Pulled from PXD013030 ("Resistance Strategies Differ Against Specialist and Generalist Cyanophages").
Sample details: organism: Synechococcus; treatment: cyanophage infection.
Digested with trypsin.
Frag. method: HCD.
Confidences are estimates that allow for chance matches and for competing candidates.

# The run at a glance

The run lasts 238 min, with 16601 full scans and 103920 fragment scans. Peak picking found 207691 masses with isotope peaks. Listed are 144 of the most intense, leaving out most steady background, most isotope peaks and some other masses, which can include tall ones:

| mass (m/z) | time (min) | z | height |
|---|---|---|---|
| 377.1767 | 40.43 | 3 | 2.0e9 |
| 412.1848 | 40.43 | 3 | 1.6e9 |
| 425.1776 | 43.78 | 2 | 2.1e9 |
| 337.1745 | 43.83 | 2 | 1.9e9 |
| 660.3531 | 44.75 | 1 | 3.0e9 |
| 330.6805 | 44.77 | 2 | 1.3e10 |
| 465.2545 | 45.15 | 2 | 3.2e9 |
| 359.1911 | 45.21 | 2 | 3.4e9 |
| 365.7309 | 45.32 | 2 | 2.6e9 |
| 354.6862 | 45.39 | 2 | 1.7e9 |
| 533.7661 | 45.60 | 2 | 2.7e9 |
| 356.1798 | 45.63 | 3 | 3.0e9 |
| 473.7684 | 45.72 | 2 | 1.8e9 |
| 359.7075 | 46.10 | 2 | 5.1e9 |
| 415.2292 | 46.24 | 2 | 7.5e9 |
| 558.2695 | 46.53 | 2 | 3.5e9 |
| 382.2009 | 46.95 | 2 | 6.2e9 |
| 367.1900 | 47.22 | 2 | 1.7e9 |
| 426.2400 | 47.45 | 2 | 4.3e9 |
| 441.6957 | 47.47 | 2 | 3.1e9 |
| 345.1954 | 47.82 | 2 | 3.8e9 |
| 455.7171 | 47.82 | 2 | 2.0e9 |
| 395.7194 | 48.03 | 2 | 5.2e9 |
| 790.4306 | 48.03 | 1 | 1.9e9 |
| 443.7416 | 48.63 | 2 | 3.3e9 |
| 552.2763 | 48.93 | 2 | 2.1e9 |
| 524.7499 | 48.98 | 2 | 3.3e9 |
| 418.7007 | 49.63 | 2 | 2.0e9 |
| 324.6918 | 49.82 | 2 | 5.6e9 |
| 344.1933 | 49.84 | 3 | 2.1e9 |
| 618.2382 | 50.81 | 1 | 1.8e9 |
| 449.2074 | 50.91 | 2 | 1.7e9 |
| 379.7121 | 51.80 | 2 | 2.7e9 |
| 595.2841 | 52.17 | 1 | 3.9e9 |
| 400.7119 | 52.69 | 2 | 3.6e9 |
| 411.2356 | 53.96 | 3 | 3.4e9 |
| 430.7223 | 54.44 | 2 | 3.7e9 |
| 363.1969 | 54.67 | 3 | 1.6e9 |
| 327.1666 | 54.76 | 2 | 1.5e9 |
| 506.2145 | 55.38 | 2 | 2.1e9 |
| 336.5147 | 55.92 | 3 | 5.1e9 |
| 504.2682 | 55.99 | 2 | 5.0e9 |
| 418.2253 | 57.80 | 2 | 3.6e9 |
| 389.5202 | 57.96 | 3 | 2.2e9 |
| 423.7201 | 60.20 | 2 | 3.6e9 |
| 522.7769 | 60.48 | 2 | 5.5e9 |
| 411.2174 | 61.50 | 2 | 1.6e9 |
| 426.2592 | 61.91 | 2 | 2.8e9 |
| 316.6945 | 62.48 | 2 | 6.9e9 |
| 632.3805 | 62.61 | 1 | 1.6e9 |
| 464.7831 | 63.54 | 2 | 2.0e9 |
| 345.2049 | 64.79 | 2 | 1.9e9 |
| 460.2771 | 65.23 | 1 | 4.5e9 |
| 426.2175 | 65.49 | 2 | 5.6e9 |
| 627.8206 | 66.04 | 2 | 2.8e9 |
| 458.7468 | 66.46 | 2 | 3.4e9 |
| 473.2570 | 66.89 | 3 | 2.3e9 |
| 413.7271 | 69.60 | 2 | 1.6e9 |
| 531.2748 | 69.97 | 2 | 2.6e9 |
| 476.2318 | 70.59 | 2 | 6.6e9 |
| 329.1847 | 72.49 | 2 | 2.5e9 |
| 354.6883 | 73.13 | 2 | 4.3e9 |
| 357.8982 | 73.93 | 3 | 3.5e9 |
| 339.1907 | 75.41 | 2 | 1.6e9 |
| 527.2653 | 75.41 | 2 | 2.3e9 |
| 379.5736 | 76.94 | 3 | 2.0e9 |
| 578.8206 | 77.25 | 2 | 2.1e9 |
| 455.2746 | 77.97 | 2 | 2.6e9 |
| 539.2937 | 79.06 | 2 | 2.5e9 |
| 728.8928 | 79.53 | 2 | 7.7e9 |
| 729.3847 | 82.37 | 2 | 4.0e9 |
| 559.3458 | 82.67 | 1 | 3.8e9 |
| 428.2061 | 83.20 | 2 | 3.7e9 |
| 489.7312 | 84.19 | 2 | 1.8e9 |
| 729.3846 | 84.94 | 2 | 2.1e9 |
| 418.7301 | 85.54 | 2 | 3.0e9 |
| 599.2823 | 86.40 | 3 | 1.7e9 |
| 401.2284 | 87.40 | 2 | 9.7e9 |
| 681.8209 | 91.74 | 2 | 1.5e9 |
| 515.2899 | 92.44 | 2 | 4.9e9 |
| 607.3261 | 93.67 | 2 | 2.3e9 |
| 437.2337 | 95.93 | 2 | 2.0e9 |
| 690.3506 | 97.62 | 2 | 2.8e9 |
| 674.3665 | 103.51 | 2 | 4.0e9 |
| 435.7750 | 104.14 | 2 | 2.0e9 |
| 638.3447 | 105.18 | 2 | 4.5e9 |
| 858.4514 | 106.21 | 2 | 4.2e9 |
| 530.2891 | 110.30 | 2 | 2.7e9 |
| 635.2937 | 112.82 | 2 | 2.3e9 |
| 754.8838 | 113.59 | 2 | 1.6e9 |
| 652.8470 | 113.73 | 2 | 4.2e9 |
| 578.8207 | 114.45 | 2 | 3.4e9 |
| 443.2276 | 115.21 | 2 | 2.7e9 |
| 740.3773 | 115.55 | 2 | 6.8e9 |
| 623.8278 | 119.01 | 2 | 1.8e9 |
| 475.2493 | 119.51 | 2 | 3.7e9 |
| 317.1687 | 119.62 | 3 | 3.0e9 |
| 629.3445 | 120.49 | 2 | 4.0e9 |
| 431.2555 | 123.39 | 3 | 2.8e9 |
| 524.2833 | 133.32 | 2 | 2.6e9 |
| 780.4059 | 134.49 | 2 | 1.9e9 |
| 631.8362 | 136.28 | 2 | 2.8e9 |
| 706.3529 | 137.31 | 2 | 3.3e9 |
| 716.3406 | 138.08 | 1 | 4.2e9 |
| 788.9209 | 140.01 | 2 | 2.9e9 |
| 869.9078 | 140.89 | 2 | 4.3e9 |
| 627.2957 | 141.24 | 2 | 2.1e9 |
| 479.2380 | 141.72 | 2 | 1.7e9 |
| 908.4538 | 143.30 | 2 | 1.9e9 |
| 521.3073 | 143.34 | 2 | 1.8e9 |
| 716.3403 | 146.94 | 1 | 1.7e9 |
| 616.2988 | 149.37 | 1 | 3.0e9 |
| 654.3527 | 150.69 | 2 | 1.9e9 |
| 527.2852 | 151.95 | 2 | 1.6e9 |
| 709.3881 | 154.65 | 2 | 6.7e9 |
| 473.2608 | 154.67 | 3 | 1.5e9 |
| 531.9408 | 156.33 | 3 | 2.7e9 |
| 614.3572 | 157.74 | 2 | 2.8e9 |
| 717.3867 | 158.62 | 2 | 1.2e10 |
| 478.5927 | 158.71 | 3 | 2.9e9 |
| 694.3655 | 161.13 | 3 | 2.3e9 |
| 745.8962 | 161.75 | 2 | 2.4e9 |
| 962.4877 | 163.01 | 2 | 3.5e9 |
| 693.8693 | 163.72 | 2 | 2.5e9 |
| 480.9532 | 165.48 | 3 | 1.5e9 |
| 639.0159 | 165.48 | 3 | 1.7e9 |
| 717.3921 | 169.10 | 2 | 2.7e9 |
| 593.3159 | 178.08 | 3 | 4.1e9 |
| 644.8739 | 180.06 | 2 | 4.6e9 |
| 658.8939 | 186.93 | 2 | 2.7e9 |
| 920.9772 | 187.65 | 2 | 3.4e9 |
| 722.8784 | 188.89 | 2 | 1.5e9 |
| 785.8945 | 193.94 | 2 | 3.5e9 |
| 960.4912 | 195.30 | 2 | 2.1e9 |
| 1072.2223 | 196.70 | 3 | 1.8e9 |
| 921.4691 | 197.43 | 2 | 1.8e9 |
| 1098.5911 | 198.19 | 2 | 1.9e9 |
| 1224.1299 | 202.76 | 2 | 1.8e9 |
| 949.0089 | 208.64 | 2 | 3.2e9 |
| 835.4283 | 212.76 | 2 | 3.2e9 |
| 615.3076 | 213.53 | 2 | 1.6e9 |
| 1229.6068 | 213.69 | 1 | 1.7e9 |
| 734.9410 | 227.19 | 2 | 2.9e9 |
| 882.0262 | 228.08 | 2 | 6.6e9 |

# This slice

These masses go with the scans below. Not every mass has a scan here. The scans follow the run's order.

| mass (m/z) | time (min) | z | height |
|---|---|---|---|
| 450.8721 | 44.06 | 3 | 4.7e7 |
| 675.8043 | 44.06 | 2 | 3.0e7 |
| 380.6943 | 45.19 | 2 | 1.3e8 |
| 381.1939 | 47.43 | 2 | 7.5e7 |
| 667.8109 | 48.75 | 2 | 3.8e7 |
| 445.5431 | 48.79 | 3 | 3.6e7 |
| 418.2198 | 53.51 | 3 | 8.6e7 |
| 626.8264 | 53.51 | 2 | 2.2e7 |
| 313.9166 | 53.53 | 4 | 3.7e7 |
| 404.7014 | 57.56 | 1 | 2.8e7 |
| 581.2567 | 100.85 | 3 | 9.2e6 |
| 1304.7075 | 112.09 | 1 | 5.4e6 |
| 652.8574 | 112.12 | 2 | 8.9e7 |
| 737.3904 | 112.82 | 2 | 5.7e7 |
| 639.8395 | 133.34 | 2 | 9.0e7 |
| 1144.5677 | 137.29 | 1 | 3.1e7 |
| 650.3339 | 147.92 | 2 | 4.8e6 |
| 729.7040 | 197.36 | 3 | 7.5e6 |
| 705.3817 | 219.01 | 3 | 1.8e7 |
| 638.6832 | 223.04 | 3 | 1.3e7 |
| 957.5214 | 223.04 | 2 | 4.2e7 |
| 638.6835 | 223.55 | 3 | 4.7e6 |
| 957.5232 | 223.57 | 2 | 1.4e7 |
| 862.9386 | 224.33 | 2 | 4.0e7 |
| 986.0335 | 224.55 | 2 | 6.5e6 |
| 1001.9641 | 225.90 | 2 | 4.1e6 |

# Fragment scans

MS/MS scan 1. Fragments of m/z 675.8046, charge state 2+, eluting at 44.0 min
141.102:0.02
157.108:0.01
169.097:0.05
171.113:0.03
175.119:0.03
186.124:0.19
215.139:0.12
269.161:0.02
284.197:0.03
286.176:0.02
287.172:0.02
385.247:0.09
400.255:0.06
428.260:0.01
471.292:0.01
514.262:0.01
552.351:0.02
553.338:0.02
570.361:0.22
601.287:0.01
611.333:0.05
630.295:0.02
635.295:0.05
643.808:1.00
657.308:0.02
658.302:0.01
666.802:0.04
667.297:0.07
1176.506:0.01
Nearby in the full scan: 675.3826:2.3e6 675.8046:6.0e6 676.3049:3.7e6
Peak labels: 643.808 precursor-CH4SO^2; 667.297 precursor-NH3^2; 666.802 precursor-H2O^2; 175.119 y_1; 514.262 b_4; 157.108 y_1-H2O; 601.287 b_5; 1176.506 b_11
Proposed peptide: RVEESM(ox)GQGGER (0.90)

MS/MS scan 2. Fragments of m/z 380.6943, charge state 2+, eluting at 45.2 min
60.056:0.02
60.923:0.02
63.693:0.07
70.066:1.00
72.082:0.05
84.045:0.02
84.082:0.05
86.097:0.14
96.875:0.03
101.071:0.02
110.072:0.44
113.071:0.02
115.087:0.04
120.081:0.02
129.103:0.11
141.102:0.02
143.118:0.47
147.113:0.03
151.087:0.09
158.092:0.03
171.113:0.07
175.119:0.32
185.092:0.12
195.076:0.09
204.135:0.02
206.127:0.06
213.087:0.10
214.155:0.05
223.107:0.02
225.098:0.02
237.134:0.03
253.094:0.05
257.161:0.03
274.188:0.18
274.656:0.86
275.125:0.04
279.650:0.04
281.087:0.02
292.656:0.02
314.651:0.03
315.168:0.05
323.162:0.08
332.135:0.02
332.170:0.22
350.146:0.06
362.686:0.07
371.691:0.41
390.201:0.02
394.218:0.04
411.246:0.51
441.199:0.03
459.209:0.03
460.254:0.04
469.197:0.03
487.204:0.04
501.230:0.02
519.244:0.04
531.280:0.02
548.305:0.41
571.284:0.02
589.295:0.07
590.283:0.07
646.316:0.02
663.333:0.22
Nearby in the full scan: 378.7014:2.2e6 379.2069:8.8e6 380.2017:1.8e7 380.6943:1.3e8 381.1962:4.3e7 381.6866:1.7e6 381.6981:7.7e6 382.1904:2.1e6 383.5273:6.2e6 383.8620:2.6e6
Peak labels: 143.118 a_1; 371.691 precursor-H2O^2; 86.097 imm(L/I); 129.103 y_1-H2O; 171.113 b_1; 590.283 y_6; 84.082 imm(K-NH3); 214.155 a_2; 519.244 y_5; 147.113 y_1; 257.161 y_3-H2O; 204.135 y_2; 390.201 y_4; 84.045 imm(E-H2O); 501.230 y_5-H2O
Proposed peptide: (cam)-LAEDAGK (0.75); or another sequence or form (0.25)

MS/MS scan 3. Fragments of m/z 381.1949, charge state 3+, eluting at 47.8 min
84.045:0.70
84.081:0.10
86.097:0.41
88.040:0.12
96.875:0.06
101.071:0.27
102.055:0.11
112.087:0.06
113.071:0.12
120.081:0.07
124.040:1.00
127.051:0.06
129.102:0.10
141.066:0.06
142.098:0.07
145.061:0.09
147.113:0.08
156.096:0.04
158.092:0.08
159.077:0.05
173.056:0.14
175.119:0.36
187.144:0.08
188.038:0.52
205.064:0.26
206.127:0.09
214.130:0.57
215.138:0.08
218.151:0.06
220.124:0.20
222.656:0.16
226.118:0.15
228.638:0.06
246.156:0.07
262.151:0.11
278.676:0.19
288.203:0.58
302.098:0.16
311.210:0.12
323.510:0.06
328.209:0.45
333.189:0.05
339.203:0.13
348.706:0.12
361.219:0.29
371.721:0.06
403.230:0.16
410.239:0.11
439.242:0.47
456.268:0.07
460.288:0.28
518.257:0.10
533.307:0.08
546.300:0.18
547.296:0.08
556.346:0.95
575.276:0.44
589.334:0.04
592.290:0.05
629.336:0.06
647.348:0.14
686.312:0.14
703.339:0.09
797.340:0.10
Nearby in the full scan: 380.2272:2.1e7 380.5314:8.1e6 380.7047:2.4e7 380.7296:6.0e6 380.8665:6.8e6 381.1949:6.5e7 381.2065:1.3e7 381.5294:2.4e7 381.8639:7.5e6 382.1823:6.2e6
Peak labels: 84.045 imm(Q-NH3); 288.203 y_2; 214.130 b_2; 439.242 b_4; 575.276 y_5; 86.097 imm(L/I); 175.119 y_1; 101.071 imm(Q); 220.124 b_4^2; 403.230 y_3; 686.312 y_6-NH3; 88.040 imm(D); 518.257 y_4; 703.339 y_6; 158.092 y_1-NH3; 112.087 imm(R-NH3); 156.096 b_3^2
Proposed peptide: RGPQQGDDLR (0.99)

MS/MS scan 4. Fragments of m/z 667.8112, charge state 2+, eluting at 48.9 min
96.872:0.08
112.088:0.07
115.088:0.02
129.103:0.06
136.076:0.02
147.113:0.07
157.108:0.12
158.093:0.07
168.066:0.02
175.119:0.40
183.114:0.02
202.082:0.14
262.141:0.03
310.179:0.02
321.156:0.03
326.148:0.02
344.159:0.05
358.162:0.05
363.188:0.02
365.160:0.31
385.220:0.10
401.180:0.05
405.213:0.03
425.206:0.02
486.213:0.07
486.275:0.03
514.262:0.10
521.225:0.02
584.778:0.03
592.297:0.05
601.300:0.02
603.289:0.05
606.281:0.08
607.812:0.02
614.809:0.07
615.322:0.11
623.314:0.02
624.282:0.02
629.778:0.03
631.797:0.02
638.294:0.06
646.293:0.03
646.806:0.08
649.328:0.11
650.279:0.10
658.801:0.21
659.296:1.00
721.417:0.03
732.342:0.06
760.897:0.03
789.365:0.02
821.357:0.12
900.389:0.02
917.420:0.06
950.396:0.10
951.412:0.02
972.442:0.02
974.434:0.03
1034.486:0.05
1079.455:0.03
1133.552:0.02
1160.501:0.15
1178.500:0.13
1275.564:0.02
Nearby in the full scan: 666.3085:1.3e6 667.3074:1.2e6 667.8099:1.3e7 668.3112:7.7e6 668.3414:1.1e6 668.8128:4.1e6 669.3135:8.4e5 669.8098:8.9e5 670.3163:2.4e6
Against scan 1, this peptide measures about 15.99 Da lighter. Shared peaks include scan 1's b_4, b_5 and y_1. Moved by the same mass: scan 1's b_11 to 1160.501.
Peak labels: 659.296 precursor-NH3^2; 175.119 y_1; 658.801 precursor-H2O^2; 1160.501 b_11; 1178.500 y_11; 157.108 y_1-H2O; 821.357 y_8; 950.396 y_9; 385.220 b_3; 514.262 b_4; 112.088 imm(R-NH3); 158.093 y_1-NH3; 732.342 b_6; 917.420 b_8; 603.289 y_6; 344.159 y_3-NH3; 401.180 y_4-NH3; 358.162 b_6-NH3^2; 1079.455 y_10; 974.434 b_9; 601.300 b_5; 789.365 b_7; 900.389 b_8-NH3
Proposed peptide: RVEESMGQGGER (0.99)

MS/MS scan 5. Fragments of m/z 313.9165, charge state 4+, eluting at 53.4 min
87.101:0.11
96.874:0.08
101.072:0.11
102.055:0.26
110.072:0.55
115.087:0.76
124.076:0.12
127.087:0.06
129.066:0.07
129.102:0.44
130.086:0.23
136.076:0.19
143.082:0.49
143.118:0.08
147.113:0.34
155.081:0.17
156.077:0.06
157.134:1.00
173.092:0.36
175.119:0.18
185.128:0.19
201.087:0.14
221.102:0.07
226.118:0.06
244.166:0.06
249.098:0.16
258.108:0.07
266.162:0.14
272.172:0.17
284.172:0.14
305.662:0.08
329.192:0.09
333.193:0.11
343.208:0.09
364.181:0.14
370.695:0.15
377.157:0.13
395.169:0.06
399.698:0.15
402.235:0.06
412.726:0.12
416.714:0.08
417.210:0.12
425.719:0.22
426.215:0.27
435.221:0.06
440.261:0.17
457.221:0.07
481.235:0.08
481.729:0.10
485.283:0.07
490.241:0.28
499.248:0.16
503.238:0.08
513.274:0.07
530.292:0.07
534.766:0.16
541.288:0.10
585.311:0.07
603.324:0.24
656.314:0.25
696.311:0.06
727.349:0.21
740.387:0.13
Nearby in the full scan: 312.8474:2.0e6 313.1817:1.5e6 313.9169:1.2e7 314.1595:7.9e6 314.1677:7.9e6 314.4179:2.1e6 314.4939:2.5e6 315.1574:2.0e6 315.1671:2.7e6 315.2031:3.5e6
Peak labels: 157.134 a_2; 110.072 imm(H); 129.102 y_1-H2O; 147.113 y_1; 490.241 y_8-H2O^2; 426.215 y_7-NH3^2; 102.055 imm(E); 603.324 y_5; 130.086 y_1-NH3; 136.076 imm(Y); 185.128 b_2; 440.261 y_4; 534.766 y_9^2; 499.248 y_8^2; 370.695 y_6^2; 284.172 y_2; 266.162 y_2-H2O; 377.157 int(EQH-H2O); 740.387 y_6; 101.072 imm(Q); 457.221 int(HYGV); 513.274 b_5; 395.169 int(EQH)
Proposed peptide: ALAEQHYGVHK (0.99)

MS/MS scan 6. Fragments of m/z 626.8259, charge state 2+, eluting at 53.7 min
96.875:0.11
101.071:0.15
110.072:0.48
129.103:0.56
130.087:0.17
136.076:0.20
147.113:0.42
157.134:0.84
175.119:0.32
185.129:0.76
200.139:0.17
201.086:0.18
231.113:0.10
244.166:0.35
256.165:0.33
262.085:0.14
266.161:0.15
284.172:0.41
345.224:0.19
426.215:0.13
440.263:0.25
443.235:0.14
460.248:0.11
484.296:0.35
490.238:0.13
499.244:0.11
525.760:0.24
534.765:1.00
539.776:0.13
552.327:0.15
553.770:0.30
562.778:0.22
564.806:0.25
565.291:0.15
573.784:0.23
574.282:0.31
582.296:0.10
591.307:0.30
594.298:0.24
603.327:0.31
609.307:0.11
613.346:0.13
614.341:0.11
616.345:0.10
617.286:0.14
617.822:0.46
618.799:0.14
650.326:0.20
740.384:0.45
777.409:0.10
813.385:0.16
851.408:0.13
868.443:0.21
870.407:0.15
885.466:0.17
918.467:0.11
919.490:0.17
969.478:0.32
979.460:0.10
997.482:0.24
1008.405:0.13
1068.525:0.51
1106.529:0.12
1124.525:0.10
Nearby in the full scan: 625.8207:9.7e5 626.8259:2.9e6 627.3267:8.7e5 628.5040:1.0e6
Same neutral mass as scan 5, at another charge and at about the same time. Shared peaks include scan 5's b_2, y_1, y_2, y_4, y_5, y_6, y_8^2 and y_9^2.
Peak labels: 534.765 y_9^2; 157.134 a_2; 185.129 b_2; 129.103 y_1-H2O; 1068.525 y_9; 110.072 imm(H); 617.822 precursor-H2O^2; 740.384 y_6; 147.113 y_1; 284.172 y_2; 256.165 b_3; 969.478 b_9; 603.327 y_5; 591.307 y_10^2; 553.770 b_10^2; 440.263 y_4; 525.760 y_9-H2O^2; 997.482 y_8; 868.443 y_7; 650.326 b_6; 136.076 imm(Y); 201.086 int(AE); 130.087 y_1-NH3; 813.385 b_7; 101.071 imm(Q); 266.161 y_2-H2O; 870.407 b_8; 490.238 y_8-H2O^2; 851.408 y_7-NH3; 426.215 y_7-NH3^2; 1106.529 b_10; 499.244 y_8^2; 582.296 y_10-H2O^2
Proposed peptide: ALAEQHYGVHK (0.99)

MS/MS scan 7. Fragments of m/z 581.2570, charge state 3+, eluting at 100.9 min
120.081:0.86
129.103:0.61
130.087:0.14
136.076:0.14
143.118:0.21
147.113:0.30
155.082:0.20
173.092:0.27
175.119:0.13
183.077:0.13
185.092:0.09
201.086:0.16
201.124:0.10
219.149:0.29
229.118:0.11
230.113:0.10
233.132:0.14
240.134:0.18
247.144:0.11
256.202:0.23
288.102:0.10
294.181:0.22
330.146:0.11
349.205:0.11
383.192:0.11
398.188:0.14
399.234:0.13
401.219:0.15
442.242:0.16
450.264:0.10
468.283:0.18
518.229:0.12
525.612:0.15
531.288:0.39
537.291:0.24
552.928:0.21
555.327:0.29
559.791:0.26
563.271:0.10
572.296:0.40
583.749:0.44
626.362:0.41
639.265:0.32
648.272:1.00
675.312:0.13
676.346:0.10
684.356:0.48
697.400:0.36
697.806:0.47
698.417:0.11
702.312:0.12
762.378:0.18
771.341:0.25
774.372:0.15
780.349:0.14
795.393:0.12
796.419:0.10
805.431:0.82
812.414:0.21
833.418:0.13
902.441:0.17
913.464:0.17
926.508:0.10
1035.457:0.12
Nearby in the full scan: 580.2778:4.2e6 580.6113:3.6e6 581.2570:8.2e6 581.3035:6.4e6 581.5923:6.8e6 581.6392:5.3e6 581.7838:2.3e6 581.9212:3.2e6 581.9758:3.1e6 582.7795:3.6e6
Peak labels: 648.272 y_10^2; 120.081 imm(F); 129.103 y_1-H2O; 697.806 y_11^2; 583.749 y_9^2; 639.265 y_10-H2O^2; 147.113 y_1; 173.092 a_2; 771.341 y_12^2; 201.086 b_2; 130.087 y_1-NH3; 183.077 b_2-H2O; 1035.457 y_8; 518.229 y_8^2; 330.146 b_3-H2O
Proposed peptide: EAFVEMC(cam)DDRDVQK (0.90)

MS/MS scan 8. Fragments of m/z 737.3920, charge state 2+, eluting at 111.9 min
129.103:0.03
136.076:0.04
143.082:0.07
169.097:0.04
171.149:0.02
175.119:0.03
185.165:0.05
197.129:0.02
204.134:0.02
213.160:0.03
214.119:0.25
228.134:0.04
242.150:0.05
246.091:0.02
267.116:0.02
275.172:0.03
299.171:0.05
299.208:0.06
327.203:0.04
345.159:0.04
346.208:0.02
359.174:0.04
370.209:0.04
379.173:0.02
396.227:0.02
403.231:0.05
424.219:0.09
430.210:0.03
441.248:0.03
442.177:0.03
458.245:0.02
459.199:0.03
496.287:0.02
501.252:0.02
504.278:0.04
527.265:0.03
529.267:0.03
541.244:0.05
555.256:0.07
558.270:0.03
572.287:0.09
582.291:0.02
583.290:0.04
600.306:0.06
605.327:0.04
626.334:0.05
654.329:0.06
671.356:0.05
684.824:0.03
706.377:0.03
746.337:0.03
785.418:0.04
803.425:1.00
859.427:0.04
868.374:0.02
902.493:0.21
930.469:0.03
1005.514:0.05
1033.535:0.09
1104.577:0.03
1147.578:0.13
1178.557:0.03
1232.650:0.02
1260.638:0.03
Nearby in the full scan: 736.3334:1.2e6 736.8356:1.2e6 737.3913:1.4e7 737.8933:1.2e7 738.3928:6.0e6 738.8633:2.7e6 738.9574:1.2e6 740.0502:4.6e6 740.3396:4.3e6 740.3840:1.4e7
Peak labels: 1005.514 y_9; 242.150 b_2; 370.209 b_3; 175.119 y_1; 1104.577 y_10; 379.173 y_3; 1232.650 y_11
Proposed peptide: LQQVGSQQLLGM(ox)R (0.90)

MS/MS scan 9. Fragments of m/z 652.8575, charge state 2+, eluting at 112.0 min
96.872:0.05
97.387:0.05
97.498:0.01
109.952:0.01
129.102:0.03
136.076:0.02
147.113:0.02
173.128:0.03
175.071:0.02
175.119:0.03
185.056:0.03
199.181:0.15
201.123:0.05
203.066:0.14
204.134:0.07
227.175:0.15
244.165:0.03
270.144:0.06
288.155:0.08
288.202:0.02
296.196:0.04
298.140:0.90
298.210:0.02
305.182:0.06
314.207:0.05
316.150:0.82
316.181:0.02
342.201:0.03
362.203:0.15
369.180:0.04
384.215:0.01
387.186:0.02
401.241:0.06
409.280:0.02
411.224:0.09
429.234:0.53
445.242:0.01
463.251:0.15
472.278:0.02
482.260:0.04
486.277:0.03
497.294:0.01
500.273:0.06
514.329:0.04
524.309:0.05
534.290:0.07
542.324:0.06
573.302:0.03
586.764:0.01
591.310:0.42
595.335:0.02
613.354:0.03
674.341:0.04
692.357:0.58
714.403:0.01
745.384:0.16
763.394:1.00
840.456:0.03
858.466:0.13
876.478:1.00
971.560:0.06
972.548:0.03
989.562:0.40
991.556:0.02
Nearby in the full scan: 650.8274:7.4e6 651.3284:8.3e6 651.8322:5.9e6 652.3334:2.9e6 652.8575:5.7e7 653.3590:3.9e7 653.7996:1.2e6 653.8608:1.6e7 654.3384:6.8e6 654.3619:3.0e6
Peak labels: 876.478 y_10; 763.394 y_9; 298.140 b_3-H2O; 316.150 b_3; 692.357 y_8; 429.234 b_4; 591.310 y_7; 989.562 y_11; 745.384 y_9-H2O; 227.175 int(II); 463.251 y_5; 199.181 int(II-CO); 362.203 y_4; 203.066 b_2; 858.466 y_10-H2O; 411.224 b_4-H2O; 288.155 a_3; 204.134 y_2; 534.290 y_6; 971.560 y_11-H2O; 401.241 a_4; 305.182 y_3; 542.324 b_5; 524.309 b_5-H2O; 201.123 int(SI); 314.207 int(SII); 674.341 y_8-H2O; 296.196 int(SII-H2O); 185.056 b_2-H2O; 613.354 b_6; 129.102 y_1-H2O; 173.128 int(SI-CO); 486.277 y_11-H2O^2; 573.302 y_7-H2O; 147.113 y_1; 175.071 a_2; 714.403 b_7; 445.242 y_5-H2O
Proposed peptide: DSIILATGATGTGK (0.99)

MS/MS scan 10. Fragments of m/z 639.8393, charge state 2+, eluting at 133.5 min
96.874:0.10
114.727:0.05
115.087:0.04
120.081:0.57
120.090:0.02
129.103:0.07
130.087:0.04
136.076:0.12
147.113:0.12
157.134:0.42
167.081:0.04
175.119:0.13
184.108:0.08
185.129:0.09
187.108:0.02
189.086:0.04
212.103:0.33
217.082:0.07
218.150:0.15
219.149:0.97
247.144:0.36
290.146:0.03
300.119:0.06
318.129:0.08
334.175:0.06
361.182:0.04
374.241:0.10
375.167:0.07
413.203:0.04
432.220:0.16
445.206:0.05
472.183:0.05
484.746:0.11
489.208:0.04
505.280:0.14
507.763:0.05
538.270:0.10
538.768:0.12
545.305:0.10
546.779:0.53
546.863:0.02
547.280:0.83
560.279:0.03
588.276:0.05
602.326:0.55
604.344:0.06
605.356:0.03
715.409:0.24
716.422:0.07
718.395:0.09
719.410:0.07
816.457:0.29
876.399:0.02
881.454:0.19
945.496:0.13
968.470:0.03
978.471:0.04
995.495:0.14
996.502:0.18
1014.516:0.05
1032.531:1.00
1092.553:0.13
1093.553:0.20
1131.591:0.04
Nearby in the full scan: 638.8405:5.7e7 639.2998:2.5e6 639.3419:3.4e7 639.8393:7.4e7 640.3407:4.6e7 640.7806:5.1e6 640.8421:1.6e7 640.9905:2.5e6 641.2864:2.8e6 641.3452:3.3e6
Peak labels: 1032.531 y_10; 219.149 a_2; 120.081 imm(F); 602.326 y_6; 247.144 b_2; 816.457 y_8; 715.409 y_7; 432.220 y_4; 175.119 y_1; 945.496 y_9; 545.305 y_5; 318.129 int(SET); 217.082 int(SE); 334.175 b_3; 300.119 int(SET-H2O); 445.206 b_4-H2O; 1014.516 y_10-H2O; 507.763 y_10-H2O^2; 361.182 y_3; 1131.591 y_11; 189.086 int(SE-CO); 290.146 y_2; 187.108 int(VS)
Proposed peptide: FVSETLGLAADR (0.99)
Probable second peptide in the scan: AIPNYNVMGVAK, 2+, precursor 638.84. Ions: 147.113 y_1; 185.129 b_2; 218.150 y_2; 374.241 y_4; 505.280 y_5; 604.344 y_6; 718.395 y_7; 881.454 y_8; 995.495 y_9; 1092.553 y_10

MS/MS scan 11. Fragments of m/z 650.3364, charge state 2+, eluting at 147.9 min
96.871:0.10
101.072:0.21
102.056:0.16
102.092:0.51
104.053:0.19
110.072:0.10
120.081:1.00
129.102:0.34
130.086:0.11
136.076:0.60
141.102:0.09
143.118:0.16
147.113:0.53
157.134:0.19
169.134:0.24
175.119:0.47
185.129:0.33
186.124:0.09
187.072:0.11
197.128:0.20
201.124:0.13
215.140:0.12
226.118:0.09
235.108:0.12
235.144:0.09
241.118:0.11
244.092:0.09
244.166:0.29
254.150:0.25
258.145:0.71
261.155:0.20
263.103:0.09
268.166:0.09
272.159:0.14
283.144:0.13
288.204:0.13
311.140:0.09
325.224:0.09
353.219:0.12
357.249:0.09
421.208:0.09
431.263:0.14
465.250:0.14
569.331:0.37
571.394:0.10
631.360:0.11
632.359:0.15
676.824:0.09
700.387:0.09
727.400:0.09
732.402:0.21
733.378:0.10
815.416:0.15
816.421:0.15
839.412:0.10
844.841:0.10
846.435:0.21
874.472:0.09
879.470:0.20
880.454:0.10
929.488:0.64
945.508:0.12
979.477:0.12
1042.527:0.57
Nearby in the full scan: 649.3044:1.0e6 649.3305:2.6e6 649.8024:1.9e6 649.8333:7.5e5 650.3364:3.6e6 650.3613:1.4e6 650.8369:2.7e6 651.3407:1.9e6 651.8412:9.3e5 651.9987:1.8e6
Peak labels: no assignments
Proposed peptide: not identified

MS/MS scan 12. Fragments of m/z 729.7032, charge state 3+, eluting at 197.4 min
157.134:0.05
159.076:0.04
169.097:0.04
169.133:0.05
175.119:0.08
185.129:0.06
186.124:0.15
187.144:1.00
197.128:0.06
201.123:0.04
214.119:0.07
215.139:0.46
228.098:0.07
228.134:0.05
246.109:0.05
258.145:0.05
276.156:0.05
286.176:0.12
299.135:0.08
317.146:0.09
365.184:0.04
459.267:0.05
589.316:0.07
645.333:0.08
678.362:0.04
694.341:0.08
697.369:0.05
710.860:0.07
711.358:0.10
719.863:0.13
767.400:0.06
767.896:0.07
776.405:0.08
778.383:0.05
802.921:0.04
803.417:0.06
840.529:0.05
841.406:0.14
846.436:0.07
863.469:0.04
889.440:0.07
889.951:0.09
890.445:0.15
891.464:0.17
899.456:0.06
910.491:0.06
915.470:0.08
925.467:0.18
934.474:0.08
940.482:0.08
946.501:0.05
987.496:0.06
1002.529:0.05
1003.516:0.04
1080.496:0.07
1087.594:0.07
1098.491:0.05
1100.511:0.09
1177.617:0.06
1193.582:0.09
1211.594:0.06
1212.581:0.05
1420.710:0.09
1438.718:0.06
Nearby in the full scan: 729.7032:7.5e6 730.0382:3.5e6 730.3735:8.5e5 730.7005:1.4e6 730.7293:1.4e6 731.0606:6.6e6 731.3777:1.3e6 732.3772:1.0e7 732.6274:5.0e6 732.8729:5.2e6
Peak labels: 891.464 b_8; 186.124 a_2; 841.406 y_7; 1100.511 y_9; 694.341 y_6; 940.482 y_8; 214.119 b_2; 1087.594 b_10; 987.496 y_17^2; 778.383 b_7; 365.184 y_3; 863.469 a_8
Proposed peptide: NVAQLHDLPVC(cam)VFSLEMSK (0.90)

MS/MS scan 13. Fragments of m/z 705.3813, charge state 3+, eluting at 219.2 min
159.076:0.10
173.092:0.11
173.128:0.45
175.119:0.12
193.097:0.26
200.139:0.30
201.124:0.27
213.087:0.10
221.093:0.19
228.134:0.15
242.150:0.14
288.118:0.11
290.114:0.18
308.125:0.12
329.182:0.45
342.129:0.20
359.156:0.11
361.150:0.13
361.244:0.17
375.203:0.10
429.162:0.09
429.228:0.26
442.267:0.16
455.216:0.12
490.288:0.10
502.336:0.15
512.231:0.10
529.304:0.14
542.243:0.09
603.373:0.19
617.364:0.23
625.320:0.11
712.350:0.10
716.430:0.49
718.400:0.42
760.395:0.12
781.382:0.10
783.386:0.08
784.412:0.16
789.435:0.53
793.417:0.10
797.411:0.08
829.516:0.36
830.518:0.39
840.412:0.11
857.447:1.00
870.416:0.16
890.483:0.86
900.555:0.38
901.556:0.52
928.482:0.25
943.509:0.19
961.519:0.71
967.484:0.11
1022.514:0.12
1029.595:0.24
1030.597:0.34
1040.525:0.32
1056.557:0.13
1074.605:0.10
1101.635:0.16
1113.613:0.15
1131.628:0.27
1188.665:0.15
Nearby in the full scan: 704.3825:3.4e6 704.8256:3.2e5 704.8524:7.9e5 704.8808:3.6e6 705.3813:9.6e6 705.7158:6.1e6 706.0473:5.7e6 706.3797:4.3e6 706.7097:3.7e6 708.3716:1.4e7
Peak labels: 890.483 y_8; 961.519 y_9; 789.435 y_7; 329.182 b_3; 173.128 a_2; 718.400 y_6; 1040.525 b_10; 1131.628 y_11; 201.124 b_2; 342.129 int(PDE); 603.373 y_5; 943.509 y_9-H2O; 361.244 y_3; 870.416 b_8; 784.412 y_15-H2O^2; 442.267 b_4; 1113.613 y_11-H2O; 529.304 b_5; 242.150 int(LQ); 455.216 int(PDEL); 1022.514 b_10-H2O; 359.156 int(ATAD); 288.118 int(TAD); 625.320 int(PDELGL); 173.092 int(AT); 793.417 y_15^2; 490.288 y_4; 213.087 int(PD); 512.231 int(PDELG); 1074.605 y_10; 429.162 int(SPDE)
Proposed peptide: SLQLSPDELGLATADLETLK (0.99)
Probable second peptide in the scan: GYSAEAIVDTILR, 2+, precursor 704.38. Ions: 175.119 y_1; 221.093 b_2; 308.125 b_3; 502.336 y_4; 617.364 y_5; 716.430 y_6; 829.516 y_7; 900.555 y_8; 1029.595 y_9

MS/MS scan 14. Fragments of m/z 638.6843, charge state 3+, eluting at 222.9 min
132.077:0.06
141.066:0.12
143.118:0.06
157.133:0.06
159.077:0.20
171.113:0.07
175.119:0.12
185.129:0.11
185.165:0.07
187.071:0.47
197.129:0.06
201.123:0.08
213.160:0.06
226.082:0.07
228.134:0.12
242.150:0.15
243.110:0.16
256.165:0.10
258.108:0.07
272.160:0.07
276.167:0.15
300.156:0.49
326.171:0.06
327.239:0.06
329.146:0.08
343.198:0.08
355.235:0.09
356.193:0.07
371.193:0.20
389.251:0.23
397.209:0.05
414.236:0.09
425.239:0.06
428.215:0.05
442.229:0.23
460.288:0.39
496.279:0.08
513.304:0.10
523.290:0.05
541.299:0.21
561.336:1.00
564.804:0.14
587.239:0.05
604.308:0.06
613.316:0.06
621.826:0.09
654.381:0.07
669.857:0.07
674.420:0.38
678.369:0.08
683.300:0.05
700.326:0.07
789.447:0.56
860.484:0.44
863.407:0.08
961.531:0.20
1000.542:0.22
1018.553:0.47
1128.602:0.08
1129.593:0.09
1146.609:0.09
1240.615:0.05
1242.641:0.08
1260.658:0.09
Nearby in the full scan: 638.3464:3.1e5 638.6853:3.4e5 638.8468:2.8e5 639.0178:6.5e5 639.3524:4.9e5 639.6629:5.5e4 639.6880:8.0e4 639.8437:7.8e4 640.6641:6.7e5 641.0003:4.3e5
Peak labels: 561.336 y_5; 789.447 y_7; 300.156 b_3; 187.071 b_2; 1018.553 y_10; 860.484 y_8; 460.288 y_4; 674.420 y_6; 442.229 b_5; 389.251 y_3; 1000.542 y_10-H2O; 541.299 b_6; 371.193 b_4; 961.531 y_9; 159.077 a_2; 243.110 int(NQ); 276.167 y_2; 242.150 int(AAV); 564.804 y_11-H2O^2; 175.119 y_1; 228.134 int(LN); 185.129 int(LA); 256.165 int(LAA); 513.304 a_6; 1146.609 y_11; 1129.593 y_11-NH3; 621.826 y_12-H2O^2; 1260.658 y_12; 355.235 int(LAAV); 414.236 a_5; 678.369 y_13-H2O^2; 1242.641 y_12-H2O; 1128.602 y_11-H2O; 343.198 a_4; 171.113 int(AV); 356.193 int(LNQ); 654.381 b_7; 272.160 a_3; 185.165 int(VL-CO); 157.133 int(LA-CO); 213.160 int(VL); 143.118 int(AV-CO); 1240.615 b_13; 523.290 b_6-H2O
Proposed peptide: GELAAVLNQGTADITALTR (0.99)

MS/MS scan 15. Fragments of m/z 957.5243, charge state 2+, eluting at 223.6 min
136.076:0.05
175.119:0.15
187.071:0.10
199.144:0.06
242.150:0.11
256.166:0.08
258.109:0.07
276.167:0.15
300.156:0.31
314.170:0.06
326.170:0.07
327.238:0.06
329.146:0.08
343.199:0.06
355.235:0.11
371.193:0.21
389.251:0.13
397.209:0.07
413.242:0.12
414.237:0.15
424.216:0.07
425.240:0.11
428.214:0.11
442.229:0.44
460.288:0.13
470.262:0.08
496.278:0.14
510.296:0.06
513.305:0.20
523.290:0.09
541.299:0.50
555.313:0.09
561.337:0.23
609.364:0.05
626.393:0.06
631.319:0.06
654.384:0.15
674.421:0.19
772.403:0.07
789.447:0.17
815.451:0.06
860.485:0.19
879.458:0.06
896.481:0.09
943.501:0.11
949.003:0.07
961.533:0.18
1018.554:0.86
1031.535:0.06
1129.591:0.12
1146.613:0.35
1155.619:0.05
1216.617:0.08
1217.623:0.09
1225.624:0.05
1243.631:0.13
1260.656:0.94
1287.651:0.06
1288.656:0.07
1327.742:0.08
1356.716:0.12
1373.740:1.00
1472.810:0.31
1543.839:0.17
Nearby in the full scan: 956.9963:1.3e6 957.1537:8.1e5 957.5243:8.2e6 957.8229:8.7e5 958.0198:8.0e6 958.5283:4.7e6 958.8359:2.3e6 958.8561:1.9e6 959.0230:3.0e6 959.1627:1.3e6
The same neutral mass as scan 14, in a different charge state. The peaks in common include that scan's y_5, y_6, y_7, y_8, y_9, y_10, y_11 and y_12.
Peak labels: 1373.740 y_13; 1260.656 y_12; 1018.554 y_10; 541.299 b_6; 442.229 b_5; 1146.613 y_11; 1472.810 y_14; 300.156 b_3; 561.337 y_5; 371.193 b_4; 513.305 a_6; 674.421 y_6; 860.485 y_8; 961.533 y_9; 1543.839 y_15; 789.447 y_7; 414.237 a_5; 276.167 y_2; 654.384 b_7; 175.119 y_1; 389.251 y_3; 460.288 y_4; 1243.631 y_12-NH3; 1129.591 y_11-NH3; 1356.716 y_13-NH3; 355.235 int(LAAV); 242.150 int(AAV); 187.071 b_2; 523.290 b_6-H2O; 896.481 b_9; 256.166 int(LAA); 949.003 precursor-NH3^2; 424.216 b_5-H2O; 343.199 a_4; 879.458 b_9-NH3; 314.170 int(ELA)
Proposed peptide: GELAAVLNQGTADITALTR (0.99)

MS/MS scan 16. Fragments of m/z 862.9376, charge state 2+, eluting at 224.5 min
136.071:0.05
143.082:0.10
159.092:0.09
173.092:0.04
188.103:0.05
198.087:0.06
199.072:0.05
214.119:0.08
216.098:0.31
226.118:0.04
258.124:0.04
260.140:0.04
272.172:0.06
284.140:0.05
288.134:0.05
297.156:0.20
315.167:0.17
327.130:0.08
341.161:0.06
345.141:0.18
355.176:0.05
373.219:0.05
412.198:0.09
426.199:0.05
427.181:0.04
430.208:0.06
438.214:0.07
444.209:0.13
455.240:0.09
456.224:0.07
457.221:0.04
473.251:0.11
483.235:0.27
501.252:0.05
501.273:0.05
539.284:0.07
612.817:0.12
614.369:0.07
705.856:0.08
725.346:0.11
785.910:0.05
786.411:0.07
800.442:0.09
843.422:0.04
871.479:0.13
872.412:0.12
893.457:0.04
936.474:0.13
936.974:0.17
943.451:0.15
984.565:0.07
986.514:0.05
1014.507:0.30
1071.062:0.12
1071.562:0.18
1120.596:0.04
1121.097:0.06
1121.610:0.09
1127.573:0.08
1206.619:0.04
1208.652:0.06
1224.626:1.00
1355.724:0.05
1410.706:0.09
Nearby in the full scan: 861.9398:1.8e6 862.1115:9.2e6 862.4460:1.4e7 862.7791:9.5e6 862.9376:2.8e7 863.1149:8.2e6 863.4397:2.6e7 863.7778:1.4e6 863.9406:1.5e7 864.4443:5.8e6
Peak labels: 1224.626 y_12; 483.235 b_5-H2O; 297.156 b_4-H2O; 315.167 b_4; 943.451 y_9; 612.817 y_12^2; 872.412 y_8; 725.346 y_7; 143.082 b_2; 1410.706 y_13; 159.092 imm(W); 705.856 y_13^2; 214.119 b_3; 1127.573 y_11; 539.284 y_5; 456.224 int(ATWP); 430.208 int(AATW); 284.140 int(WP); 288.134 int(TW); 173.092 int(AT); 1206.619 y_12-H2O; 260.140 int(TW-CO)
Proposed peptide: AAATWPLAAFGEFTSGK (0.99)

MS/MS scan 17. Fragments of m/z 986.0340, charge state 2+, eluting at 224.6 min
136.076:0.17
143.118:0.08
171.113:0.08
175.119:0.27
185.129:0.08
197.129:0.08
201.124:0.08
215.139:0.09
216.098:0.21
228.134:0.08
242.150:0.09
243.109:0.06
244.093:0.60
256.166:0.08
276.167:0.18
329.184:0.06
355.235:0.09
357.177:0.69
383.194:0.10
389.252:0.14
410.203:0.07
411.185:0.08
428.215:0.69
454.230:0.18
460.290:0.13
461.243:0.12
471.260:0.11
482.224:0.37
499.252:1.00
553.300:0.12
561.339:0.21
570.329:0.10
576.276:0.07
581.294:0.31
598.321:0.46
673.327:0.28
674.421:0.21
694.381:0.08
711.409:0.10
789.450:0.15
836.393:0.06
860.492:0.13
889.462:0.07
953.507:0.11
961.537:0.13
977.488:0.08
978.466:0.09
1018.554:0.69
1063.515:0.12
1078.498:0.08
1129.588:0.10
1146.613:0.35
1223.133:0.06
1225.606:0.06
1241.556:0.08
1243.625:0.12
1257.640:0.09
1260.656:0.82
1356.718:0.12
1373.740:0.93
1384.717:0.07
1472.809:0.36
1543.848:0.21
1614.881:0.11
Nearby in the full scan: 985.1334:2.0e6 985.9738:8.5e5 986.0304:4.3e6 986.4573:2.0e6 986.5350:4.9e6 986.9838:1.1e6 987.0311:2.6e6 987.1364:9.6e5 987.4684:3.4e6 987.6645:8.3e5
Peak labels: 499.252 b_5; 1373.740 y_13; 1260.656 y_12; 357.177 b_3; 1018.554 y_10; 428.215 b_4; 244.093 b_2; 598.321 b_6; 1472.809 y_14; 1146.613 y_11; 175.119 y_1; 674.421 y_6; 1543.848 y_15; 561.339 y_5; 216.098 a_2; 276.167 y_2; 789.450 y_7; 389.252 y_3; 460.290 y_4; 860.492 y_8; 961.537 y_9; 1356.718 y_13-NH3; 1243.625 y_12-NH3; 1614.881 y_16; 471.260 a_5; 953.507 b_9; 570.329 a_6; 1129.588 y_11-NH3; 711.409 b_7; 355.235 int(LAAV); 215.139 int(IT); 242.150 int(AAV); 228.134 int(LN); 256.166 int(LAA); 197.129 int(IT-H2O); 171.113 int(AV); 143.118 int(AV-CO); 185.129 int(LA); 410.203 b_4-H2O; 329.184 a_3; 243.109 int(NQ)
Proposed peptide: (cam)-GELAAVLNQGTADITALTR (0.40); or GE(cam)LAAVLNQGTADITALTR (0.25); or another sequence or form (0.35)
The fragments leave the site open.

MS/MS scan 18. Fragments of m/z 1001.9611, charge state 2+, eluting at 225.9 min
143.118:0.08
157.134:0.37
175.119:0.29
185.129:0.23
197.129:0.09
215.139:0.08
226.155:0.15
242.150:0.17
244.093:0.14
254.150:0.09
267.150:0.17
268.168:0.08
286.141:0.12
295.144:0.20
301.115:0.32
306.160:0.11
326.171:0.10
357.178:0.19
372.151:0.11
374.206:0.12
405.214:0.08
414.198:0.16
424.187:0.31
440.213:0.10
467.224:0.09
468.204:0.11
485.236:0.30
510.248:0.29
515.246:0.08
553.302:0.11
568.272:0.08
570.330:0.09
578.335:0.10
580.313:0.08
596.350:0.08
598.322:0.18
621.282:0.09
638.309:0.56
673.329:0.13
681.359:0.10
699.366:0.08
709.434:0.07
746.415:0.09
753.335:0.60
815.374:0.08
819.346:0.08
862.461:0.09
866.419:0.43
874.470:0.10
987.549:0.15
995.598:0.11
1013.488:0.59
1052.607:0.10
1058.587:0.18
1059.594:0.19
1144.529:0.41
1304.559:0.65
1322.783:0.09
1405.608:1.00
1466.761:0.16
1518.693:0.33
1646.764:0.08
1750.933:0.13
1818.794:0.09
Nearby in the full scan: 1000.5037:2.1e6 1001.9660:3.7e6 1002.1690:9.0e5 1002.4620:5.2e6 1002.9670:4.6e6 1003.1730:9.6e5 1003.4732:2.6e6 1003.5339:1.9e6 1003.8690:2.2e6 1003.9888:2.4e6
Peak labels: 1405.608 y_11; 1304.559 y_10; 753.335 y_6; 1013.488 y_8; 638.309 y_5; 866.419 y_7; 1144.529 y_9; 157.134 a_2; 1518.693 y_12; 301.115 int(GDQ); 485.236 b_5; 175.119 y_1; 510.248 y_4; 185.129 b_2; 357.178 b_4; 598.322 b_6; 242.150 b_3; 414.198 int(IGDQ); 244.093 int(DQ); 286.141 int(IGD); 306.160 y_2; 681.359 b_7-H2O; 197.129 int(LT-H2O); 621.282 y_5-NH3; 467.224 b_5-H2O; 1818.794 y_15; 215.139 int(LT); 699.366 b_7; 580.313 b_6-H2O; 1646.764 y_13
Proposed peptide: AIGDQLTC(cam)MFIDQGFMR (0.99)

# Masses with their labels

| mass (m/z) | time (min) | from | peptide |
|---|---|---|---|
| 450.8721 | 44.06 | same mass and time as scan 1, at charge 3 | RVEESM(ox)GQGGER |
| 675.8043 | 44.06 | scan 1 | RVEESM(ox)GQGGER |
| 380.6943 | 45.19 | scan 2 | (cam)-LAEDAGK (uncertain) |
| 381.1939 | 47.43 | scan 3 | RGPQQGDDLR |
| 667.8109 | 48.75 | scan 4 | RVEESMGQGGER |
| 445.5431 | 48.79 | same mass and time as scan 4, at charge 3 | RVEESMGQGGER |
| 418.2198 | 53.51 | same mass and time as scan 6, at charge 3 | ALAEQHYGVHK |
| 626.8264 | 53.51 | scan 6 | ALAEQHYGVHK |
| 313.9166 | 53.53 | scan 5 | ALAEQHYGVHK |
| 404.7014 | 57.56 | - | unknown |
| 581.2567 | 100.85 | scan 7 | EAFVEMC(cam)DDRDVQK |
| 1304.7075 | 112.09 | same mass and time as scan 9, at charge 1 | DSIILATGATGTGK |
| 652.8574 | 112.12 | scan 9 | DSIILATGATGTGK |
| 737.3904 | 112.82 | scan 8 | LQQVGSQQLLGM(ox)R |
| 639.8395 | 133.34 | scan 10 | FVSETLGLAADR |
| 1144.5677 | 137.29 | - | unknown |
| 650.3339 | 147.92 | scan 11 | unknown |
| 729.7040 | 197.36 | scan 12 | NVAQLHDLPVC(cam)VFSLEMSK |
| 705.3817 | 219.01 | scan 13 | SLQLSPDELGLATADLETLK |
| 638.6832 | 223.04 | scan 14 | GELAAVLNQGTADITALTR |
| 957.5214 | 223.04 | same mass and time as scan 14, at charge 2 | GELAAVLNQGTADITALTR |
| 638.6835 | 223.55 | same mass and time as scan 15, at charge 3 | GELAAVLNQGTADITALTR |
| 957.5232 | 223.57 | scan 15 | GELAAVLNQGTADITALTR |
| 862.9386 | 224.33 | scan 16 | AAATWPLAAFGEFTSGK |
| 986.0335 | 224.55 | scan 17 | (cam)-GELAAVLNQGTADITALTR (only a guess) |
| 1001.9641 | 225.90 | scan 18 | AIGDQLTC(cam)MFIDQGFMR |